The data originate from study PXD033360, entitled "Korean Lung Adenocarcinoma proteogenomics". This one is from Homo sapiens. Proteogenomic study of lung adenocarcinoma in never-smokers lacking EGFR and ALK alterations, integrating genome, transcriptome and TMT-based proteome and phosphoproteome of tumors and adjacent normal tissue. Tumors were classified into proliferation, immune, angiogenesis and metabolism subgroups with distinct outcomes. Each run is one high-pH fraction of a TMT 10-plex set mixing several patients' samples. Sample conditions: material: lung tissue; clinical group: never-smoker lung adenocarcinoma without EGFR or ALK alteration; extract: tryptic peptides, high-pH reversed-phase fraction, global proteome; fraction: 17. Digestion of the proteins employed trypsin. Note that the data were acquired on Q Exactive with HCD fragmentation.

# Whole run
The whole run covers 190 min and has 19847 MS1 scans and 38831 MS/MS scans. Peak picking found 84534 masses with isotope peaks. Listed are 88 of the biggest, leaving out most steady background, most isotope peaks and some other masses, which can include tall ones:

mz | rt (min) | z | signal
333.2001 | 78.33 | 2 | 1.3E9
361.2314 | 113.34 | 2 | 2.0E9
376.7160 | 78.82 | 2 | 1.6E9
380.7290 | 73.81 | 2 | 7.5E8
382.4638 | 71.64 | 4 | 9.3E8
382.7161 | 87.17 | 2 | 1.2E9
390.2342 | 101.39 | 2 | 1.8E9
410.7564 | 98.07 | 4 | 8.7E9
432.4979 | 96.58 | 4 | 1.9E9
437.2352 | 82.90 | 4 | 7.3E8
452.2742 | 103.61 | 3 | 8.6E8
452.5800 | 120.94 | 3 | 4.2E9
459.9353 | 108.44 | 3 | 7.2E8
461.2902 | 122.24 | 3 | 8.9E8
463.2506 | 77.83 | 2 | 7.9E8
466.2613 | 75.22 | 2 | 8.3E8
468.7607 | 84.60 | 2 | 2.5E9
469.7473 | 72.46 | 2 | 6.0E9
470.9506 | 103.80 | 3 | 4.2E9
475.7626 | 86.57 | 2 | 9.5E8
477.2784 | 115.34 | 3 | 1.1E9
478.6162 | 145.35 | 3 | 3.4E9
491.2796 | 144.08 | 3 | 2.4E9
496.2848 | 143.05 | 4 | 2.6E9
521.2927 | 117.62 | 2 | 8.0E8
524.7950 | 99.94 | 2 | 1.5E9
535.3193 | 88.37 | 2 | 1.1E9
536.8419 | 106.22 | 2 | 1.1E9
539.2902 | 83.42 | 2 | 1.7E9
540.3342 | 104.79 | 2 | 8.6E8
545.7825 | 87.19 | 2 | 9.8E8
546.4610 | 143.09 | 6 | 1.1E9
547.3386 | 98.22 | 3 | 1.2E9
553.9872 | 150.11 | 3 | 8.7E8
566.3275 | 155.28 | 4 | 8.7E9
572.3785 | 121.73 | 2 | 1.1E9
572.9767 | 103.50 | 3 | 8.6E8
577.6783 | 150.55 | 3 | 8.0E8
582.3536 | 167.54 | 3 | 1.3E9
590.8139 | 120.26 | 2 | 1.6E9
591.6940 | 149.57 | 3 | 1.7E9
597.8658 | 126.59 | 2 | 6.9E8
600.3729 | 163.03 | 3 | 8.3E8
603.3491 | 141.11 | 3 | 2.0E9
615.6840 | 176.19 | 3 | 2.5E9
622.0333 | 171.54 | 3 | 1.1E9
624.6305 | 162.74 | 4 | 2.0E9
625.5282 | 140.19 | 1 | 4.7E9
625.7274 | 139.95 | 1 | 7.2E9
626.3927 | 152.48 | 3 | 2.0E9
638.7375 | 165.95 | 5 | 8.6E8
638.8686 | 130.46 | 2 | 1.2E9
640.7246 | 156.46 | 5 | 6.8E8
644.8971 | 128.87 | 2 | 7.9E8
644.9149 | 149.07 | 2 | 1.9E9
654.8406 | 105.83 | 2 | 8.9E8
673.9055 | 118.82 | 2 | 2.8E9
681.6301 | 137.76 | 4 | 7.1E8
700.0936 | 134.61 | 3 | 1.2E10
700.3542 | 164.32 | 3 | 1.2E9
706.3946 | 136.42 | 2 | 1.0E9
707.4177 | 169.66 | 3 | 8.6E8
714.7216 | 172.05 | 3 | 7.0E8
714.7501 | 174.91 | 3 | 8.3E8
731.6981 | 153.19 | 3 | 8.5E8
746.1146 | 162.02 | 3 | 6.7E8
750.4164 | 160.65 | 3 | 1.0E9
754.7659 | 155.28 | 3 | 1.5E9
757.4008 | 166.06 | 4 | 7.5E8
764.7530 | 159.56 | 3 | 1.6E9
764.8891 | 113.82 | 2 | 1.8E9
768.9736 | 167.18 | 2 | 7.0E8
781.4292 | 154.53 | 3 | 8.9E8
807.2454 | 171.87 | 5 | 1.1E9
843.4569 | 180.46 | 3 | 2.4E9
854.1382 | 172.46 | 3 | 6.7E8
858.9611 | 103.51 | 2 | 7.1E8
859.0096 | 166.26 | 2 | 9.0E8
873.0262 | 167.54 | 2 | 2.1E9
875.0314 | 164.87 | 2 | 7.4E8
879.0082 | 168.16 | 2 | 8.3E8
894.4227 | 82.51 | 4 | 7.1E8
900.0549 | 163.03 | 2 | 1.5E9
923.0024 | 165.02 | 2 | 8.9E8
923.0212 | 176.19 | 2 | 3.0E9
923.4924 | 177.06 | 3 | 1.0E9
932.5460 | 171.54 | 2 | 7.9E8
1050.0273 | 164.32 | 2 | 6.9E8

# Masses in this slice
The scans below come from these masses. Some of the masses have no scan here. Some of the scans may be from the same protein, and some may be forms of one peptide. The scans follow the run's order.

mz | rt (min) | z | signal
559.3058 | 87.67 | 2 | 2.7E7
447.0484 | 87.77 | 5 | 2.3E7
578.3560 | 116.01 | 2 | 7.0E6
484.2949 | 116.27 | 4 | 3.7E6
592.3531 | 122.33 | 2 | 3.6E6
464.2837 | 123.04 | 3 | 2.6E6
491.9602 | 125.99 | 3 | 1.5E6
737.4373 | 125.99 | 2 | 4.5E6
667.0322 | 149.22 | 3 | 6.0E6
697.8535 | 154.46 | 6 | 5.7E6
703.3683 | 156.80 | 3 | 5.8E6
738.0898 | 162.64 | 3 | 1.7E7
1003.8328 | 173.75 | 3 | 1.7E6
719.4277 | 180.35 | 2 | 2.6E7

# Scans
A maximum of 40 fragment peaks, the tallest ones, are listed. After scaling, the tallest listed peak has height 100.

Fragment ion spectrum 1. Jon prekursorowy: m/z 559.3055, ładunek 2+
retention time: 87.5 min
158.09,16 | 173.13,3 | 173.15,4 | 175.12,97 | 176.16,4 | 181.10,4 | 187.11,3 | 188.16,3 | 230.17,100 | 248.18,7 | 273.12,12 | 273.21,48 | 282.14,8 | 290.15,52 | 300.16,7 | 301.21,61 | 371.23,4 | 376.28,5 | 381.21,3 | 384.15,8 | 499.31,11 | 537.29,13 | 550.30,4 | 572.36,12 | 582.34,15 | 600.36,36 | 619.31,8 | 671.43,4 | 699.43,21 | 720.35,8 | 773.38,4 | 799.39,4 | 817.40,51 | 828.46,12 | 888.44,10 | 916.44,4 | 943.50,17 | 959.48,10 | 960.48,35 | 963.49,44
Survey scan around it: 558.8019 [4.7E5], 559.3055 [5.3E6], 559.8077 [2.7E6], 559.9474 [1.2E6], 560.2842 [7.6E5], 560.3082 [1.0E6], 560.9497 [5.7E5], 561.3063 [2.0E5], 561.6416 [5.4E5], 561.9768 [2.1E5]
Explained peaks: 175.12 [y1]; 290.15 [y2]; 619.31 [y5]; 720.35 [y6]; 817.40 [y7]; 301.21 [b1]; 499.31 [b3]; 600.36 [b4]; 699.43 [b5]; 828.46 [b6]; 943.50 [b7]; 158.09 [y1-NH3]; 273.12 [y2-NH3]; 799.39 [y7-H2O]; 582.34 [b4-H2O]; 273.21 [a1]; 572.36 [a4]; 671.43 [a5]; 550.30 [prec-H2O++]; 282.14 [PTT-H2O internal]; 300.16 [PTT internal]; 230.17 [whole tag]
Best candidate: [+229.1629]-APTTVEDR
Conf.: confident, 99%
Protein: Golgi reassembly-stacking protein 2 (GORASP2, Q9H8Y8)

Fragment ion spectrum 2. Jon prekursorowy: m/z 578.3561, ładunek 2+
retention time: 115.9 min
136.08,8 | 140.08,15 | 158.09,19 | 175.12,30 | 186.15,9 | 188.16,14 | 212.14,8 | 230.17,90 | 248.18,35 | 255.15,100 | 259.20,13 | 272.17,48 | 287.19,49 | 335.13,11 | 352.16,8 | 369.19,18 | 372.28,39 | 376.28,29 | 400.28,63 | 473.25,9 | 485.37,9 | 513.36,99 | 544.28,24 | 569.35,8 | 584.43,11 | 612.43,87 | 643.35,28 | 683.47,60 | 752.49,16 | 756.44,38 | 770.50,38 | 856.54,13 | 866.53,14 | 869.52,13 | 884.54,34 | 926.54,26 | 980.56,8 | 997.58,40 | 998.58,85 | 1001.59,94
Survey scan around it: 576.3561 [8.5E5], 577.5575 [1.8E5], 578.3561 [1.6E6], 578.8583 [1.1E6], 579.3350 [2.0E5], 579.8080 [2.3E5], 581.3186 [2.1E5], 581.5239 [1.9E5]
Explained peaks: 175.12 [y1]; 272.17 [y2]; 473.25 [y4]; 544.28 [y5]; 643.35 [y6]; 756.44 [y7]; 869.52 [y8]; 287.19 [b1]; 400.28 [b2]; 513.36 [b3]; 612.43 [b4]; 683.47 [b5]; 770.50 [b6]; 884.54 [b7]; 158.09 [y1-NH3]; 255.15 [y2-NH3]; 369.19 [y3-NH3]; 752.49 [b6-H2O]; 866.53 [b7-H2O]; 259.20 [a1]; 372.28 [a2]; 485.37 [a3]; 584.43 [a4]; 856.54 [a7]; 569.35 [prec-H2O++]; 230.17 [whole tag]
Best candidate: [+229.1629]-GILVASNPR
Conf.: confident, 99%
Protein: Interferon regulatory factor 9 (IRF9, Q00978)

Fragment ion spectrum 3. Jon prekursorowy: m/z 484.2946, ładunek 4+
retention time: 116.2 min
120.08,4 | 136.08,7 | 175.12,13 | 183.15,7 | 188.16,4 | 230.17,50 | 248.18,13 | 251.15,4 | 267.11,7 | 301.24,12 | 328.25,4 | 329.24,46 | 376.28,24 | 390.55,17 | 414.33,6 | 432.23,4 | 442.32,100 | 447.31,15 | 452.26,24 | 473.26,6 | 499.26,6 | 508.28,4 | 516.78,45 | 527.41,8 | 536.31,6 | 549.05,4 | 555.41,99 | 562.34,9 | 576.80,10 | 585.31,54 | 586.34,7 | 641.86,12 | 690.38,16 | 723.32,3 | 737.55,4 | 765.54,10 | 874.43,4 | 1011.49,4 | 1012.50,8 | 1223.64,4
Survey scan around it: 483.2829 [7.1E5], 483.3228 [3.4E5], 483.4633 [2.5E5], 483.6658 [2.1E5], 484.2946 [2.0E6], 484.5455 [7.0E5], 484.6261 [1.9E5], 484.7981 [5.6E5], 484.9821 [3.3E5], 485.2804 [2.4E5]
Explained peaks: 376.28 [y1]; 447.31 [y2]; 562.34 [y3]; 452.26 [y6++]; 516.78 [y7++]; 585.31 [y8++]; 390.55 [y8+++]; 641.86 [y9++]; 690.38 [y10++]; 329.24 [b1]; 442.32 [b2]; 555.41 [b3]; 765.54 [b5]; 508.28 [y7-NH3++]; 576.80 [y8-NH3++]; 301.24 [a1]; 414.33 [a2]; 527.41 [a3]; 737.55 [a5]; 251.15 [IH internal]; 267.11 [HE internal]; 230.17 [whole tag]
Best candidate: [+229.1629]-VLIPIHEANRDAK[+229.1629]
Conf.: confident, 99%
Protein: Dedicator of cytokinesis protein 7 (DOCK7, Q96N67)

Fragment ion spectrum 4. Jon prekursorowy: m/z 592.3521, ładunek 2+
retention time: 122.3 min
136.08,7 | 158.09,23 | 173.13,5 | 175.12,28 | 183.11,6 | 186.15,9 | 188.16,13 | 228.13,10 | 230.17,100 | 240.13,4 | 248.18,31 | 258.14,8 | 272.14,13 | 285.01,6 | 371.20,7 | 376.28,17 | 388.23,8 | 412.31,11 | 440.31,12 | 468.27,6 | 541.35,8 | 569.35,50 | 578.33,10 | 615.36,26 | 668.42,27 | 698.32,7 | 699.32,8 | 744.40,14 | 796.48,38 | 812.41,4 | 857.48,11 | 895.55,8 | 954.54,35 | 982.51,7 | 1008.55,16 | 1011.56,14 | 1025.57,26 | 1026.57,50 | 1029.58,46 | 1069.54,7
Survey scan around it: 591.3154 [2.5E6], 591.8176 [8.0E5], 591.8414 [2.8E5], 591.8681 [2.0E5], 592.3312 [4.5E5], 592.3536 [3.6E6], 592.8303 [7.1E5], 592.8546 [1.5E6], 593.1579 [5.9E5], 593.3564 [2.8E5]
Explained peaks: 175.12 [y1]; 388.23 [y4]; 615.36 [y6]; 744.40 [y7]; 857.48 [y8]; 440.31 [b2]; 569.35 [b3]; 668.42 [b4]; 796.48 [b5]; 895.55 [b6]; 158.09 [y1-NH3]; 272.14 [y3-NH3]; 371.20 [y4-NH3]; 412.31 [a2]; 541.35 [a3]; 230.17 [whole tag]
Best candidate: [+229.1629]-PIEVQVGGR
Conf.: confident, 99%
Protein: Probable ATP-dependent RNA helicase DDX46 (DDX46, Q7L014)

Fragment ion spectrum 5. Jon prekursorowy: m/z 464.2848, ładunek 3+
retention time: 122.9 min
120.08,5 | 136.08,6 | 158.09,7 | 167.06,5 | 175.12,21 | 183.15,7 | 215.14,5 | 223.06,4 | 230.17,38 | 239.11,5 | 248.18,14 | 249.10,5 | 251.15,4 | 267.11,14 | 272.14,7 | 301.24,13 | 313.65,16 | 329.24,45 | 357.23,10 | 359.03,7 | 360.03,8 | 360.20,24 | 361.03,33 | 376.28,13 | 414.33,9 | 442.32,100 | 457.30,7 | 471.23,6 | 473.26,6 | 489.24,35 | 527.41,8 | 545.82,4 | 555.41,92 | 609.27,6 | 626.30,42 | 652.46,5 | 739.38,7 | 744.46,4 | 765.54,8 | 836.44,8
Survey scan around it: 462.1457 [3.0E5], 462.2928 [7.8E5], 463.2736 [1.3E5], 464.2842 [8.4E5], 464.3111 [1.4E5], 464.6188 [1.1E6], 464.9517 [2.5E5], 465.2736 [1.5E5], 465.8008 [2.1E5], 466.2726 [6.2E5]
Relative to scan 3, this peptide measures about 543.32 Da lighter. Recurring here: that scan's b1, b2, b3 and b5. Shifted by that mass, divided by the ion's charge: that scan's y8++ to 313.65 (y5++ here).
Explained peaks: 175.12 [y1]; 360.20 [y3]; 489.24 [y4]; 626.30 [y5]; 313.65 [y5++]; 739.38 [y6]; 836.44 [y7]; 329.24 [b1]; 442.32 [b2]; 555.41 [b3]; 652.46 [b4]; 765.54 [b5]; 158.09 [y1-NH3]; 272.14 [y2-NH3]; 471.23 [y4-H2O]; 609.27 [y5-NH3]; 301.24 [a1]; 414.33 [a2]; 527.41 [a3]; 239.11 [HE-CO internal]; 249.10 [HE-H2O internal]; 251.15 [IH internal]; 267.11 [HE internal]; 230.17 [whole tag]
Best candidate: [+229.1629]-VLIPIHEANR
Conf.: confident, 99%
Protein: Dedicator of cytokinesis protein 7 (DOCK7, Q96N67)

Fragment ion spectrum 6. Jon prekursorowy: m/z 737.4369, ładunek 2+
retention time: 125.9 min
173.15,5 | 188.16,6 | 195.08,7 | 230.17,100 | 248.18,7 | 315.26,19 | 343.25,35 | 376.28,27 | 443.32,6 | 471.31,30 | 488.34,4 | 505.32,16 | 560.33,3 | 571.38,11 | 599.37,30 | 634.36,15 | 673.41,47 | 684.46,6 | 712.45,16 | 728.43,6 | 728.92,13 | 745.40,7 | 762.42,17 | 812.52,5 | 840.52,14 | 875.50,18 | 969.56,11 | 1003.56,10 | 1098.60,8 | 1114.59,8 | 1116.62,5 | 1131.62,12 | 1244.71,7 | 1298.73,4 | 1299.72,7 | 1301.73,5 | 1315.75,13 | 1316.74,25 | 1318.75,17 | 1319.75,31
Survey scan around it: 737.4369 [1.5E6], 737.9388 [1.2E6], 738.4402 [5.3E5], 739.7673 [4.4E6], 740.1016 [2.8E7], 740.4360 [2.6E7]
Explained peaks: 376.28 [y1]; 505.32 [y2]; 634.36 [y3]; 762.42 [y4]; 875.50 [y5]; 1003.56 [y6]; 1131.62 [y7]; 343.25 [b1]; 471.31 [b2]; 599.37 [b3]; 712.45 [b4]; 840.52 [b5]; 969.56 [b6]; 1098.60 [b7]; 745.40 [y4-NH3]; 1114.59 [y7-NH3]; 315.26 [a1]; 443.32 [a2]; 571.38 [a3]; 684.46 [a4]; 812.52 [a5]; 728.43 [prec-H2O++]; 728.92 [prec-NH3++]; 230.17 [whole tag]
Best candidate: [+229.1629]-LQQLQEEK[+229.1629]
Conf.: confident, 99%
Protein: Differentially expressed in FDCP 6 homolog (DEF6, Q9H4E7)

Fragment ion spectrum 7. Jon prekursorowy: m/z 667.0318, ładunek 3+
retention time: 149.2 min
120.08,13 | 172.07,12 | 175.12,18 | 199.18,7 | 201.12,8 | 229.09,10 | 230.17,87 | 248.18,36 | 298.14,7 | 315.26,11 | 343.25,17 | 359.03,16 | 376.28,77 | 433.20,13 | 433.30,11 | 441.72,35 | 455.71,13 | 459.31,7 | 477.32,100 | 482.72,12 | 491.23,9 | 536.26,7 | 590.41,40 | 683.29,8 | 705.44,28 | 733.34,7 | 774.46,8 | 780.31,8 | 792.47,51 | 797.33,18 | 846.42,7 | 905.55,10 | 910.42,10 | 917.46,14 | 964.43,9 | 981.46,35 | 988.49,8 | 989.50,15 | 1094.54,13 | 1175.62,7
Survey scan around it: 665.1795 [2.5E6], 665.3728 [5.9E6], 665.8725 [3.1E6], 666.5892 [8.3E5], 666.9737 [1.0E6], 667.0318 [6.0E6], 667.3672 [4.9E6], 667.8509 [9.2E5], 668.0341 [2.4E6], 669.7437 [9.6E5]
Explained peaks: 376.28 [y1]; 477.32 [y2]; 590.41 [y3]; 705.44 [y4]; 792.47 [y5]; 905.55 [y6]; 172.07 [b2]; 229.09 [b3]; 536.26 [b6]; 683.29 [b7]; 797.33 [b8]; 910.42 [b9]; 455.71 [b9++]; 981.46 [b10]; 491.23 [b10++]; 1094.54 [b11]; 459.31 [y2-H2O]; 774.46 [y5-H2O]; 733.34 [b8-CH4SO]; 780.31 [b8-NH3]; 846.42 [b9-CH4SO]; 917.46 [b10-CH4SO]; 964.43 [b10-NH3]; 482.72 [b10-NH3++]; 201.12 [LS internal]; 230.17 [whole tag]
Best candidate: NGGLGHM[+15.9949]NIALLSDLTK[+229.1629]
Conf.: confident, 99%
Protein: Thioredoxin-dependent peroxide reductase, mitochondrial (PRDX3, P30048)

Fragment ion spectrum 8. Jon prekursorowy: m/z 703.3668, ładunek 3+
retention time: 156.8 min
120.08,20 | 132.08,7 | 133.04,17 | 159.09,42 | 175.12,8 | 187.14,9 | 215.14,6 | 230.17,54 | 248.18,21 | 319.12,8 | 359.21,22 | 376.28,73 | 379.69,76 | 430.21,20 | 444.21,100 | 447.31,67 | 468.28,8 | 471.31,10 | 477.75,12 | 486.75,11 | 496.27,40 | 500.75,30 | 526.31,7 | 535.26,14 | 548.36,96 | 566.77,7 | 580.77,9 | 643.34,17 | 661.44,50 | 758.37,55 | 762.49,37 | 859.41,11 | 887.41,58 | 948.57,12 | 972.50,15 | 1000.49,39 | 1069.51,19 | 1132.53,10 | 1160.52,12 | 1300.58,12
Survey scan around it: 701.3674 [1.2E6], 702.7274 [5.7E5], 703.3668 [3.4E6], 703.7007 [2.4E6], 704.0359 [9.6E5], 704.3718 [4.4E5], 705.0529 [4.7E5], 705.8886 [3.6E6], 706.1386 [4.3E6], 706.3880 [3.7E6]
Explained peaks: 376.28 [y1]; 447.31 [y2]; 548.36 [y3]; 661.44 [y4]; 762.49 [y5]; 948.57 [y6]; 359.21 [b1]; 496.27 [b2]; 643.34 [b3]; 758.37 [b4]; 379.69 [b4++]; 887.41 [b5]; 444.21 [b5++]; 1000.49 [b6]; 500.75 [b6++]; 1160.52 [b7]; 580.77 [b7++]; 468.28 [a2]; 859.41 [a5]; 972.50 [a6]; 1132.53 [a7]; 187.14 [TL-CO internal]; 215.14 [TL internal]; 120.08 [F immonium]; 133.04 [C(cam) immonium]; 159.09 [W immonium]; 230.17 [whole tag]
Best candidate: [+229.1629]-EHFDELC[+57.0215]WTLTAK[+229.1629]
Conf.: confident, 99%
Protein: Differentially expressed in FDCP 6 homolog (DEF6, Q9H4E7)

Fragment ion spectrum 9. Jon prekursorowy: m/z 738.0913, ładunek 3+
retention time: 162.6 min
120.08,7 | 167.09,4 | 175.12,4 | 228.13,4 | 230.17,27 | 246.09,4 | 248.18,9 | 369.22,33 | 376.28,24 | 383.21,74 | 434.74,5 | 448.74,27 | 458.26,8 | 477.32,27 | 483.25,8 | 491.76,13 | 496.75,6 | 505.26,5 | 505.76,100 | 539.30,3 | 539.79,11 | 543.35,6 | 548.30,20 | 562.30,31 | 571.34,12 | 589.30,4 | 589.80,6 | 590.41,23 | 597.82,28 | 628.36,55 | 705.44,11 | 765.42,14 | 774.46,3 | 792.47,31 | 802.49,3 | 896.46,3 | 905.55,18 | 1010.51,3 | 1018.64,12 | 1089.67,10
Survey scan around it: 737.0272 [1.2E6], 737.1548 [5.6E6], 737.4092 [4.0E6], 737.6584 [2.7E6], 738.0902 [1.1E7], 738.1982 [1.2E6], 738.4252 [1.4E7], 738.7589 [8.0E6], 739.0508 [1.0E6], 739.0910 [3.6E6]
Against scan 7, this peptide measures about 213.18 Da heavier. Shared peaks include scan 7's y1, y2, y3, y4, y5 and y6. Shifted by that mass, divided by the ion's charge: that scan's b7 to 896.46, b8 to 1010.51, b9++ to 562.30, b10++ to 597.82.
Explained peaks: 376.28 [y1]; 477.32 [y2]; 590.41 [y3]; 705.44 [y4]; 792.47 [y5]; 905.55 [y6]; 1018.64 [y7]; 1089.67 [y8]; 458.26 [b3]; 571.34 [b4]; 628.36 [b5]; 765.42 [b6]; 383.21 [b6++]; 896.46 [b7]; 448.74 [b7++]; 1010.51 [b8]; 505.76 [b8++]; 562.30 [b9++]; 597.82 [b10++]; 774.46 [y5-H2O]; 496.75 [b8-H2O++]; 589.30 [b10-NH3++]; 543.35 [a4]; 228.13 [NI internal]; 246.09 [MN internal]; 230.17 [whole tag]
Best candidate: [+229.1629]-NGGLGHMNIALLSDLTK[+229.1629]
Conf.: confident, 99%
Protein: Thioredoxin-dependent peroxide reductase, mitochondrial (PRDX3, P30048)

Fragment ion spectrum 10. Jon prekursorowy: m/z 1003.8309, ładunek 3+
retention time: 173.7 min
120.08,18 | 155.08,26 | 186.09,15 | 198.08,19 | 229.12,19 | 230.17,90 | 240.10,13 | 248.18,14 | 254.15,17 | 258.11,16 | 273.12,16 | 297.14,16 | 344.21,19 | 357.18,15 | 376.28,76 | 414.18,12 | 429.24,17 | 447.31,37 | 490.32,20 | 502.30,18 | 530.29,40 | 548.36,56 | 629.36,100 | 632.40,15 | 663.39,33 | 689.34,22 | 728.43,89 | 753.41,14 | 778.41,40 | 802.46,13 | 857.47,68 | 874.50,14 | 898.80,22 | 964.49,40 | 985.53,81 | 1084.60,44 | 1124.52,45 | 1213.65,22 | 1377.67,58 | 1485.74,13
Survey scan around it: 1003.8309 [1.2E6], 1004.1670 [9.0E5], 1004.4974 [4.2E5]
Explained peaks: 376.28 [y1]; 447.31 [y2]; 548.36 [y3]; 663.39 [y4]; 778.41 [y5]; 964.49 [y6]; 1124.52 [y7]; 1377.67 [y10]; 689.34 [y10++]; 344.21 [b1]; 530.29 [b2]; 629.36 [b3]; 728.43 [b4]; 857.47 [b5]; 985.53 [b6]; 1084.60 [b7]; 1213.65 [b8]; 1485.74 [b11]; 502.30 [a2]; 155.08 [PG internal]; 186.09 [GQ internal]; 229.12 [VE internal]; 240.10 [EQ-H2O internal]; 254.15 [PGV internal]; 258.11 [EQ internal]; 273.12 [SGQ internal]; 357.18 [VEQ internal]; 414.18 [PGVC[+57.0215] internal]; 120.08 [F immonium]; 230.17 [whole tag]
Best candidate: [+229.1629]-NWVVEQVESGQFPGVC[+57.0215]WDDTAK[+229.1629]
Conf.: confident, 99%
Protein: Interferon regulatory factor 9 (IRF9, Q00978)

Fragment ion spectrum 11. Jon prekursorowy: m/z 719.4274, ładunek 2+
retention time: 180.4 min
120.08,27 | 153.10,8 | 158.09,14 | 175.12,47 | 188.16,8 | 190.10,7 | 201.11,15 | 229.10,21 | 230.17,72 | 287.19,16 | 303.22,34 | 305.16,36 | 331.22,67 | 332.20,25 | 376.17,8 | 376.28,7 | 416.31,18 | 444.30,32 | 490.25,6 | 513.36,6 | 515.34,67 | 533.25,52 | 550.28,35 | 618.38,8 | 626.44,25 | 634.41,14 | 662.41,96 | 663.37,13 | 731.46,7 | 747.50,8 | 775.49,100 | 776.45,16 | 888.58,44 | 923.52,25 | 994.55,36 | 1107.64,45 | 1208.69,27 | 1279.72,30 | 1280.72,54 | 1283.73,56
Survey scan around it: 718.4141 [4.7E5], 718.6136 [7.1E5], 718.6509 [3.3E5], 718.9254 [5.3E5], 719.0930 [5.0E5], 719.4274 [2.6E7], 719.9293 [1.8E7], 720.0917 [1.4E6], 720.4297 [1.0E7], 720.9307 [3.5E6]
Explained peaks: 175.12 [y1]; 550.28 [y4]; 663.37 [y5]; 776.45 [y6]; 923.52 [y7]; 994.55 [y8]; 1107.64 [y9]; 331.22 [b1]; 444.30 [b2]; 515.34 [b3]; 662.41 [b4]; 775.49 [b5]; 888.58 [b6]; 158.09 [y1-NH3]; 305.16 [y2-NH3]; 533.25 [y4-NH3]; 303.22 [a1]; 416.31 [a2]; 634.41 [a4]; 747.50 [a5]; 201.11 [PM-CO internal]; 229.10 [PM internal]; 332.20 [IAF internal]; 376.17 [PMF internal]; 120.08 [F immonium]; 230.17 [whole tag]
Best candidate: [+229.1629]-TIAFLLPMFR
Conf.: confident, 99%
Protein: Probable ATP-dependent RNA helicase DDX46 (DDX46, Q7L014)

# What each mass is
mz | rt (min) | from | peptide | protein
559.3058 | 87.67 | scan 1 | [+229.1629]-APTTVEDR | GORASP2
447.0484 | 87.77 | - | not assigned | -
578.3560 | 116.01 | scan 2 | [+229.1629]-GILVASNPR | IRF9
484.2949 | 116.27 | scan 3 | [+229.1629]-VLIPIHEANRDAK[+229.1629] | DOCK7
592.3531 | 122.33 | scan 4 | [+229.1629]-PIEVQVGGR | DDX46
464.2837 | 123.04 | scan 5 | [+229.1629]-VLIPIHEANR | DOCK7
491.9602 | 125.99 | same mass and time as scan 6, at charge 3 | [+229.1629]-LQQLQEEK[+229.1629] | DEF6
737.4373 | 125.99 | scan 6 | [+229.1629]-LQQLQEEK[+229.1629] | DEF6
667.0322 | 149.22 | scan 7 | NGGLGHM[+15.9949]NIALLSDLTK[+229.1629] | PRDX3
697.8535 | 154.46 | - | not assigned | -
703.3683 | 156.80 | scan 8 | [+229.1629]-EHFDELC[+57.0215]WTLTAK[+229.1629] | DEF6
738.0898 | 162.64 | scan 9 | [+229.1629]-NGGLGHMNIALLSDLTK[+229.1629] | PRDX3
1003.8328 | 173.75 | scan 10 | [+229.1629]-NWVVEQVESGQFPGVC[+57.0215]WDDTAK[+229.1629] | IRF9
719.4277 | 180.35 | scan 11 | [+229.1629]-TIAFLLPMFR | DDX46

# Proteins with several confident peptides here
- Scans 2 and 10: 2 peptides of Interferon regulatory factor 9 (IRF9, Q00978). These scans cover residues 14-35 and 278-286 of its 393 residues.
- Scans 3 and 5: 2 peptides of Dedicator of cytokinesis protein 7 (DOCK7, Q96N67). These scans cover residues 1800-1812 of its 2140 residues.
- Scans 4 and 11: 2 peptides of Probable ATP-dependent RNA helicase DDX46 (DDX46, Q7L014). These scans cover residues 423-432 and 578-586 of its 1031 residues.
- Scans 6 and 8: 2 peptides of Differentially expressed in FDCP 6 homolog (DEF6, Q9H4E7). These scans cover residues 88-100 and 350-357 of its 631 residues.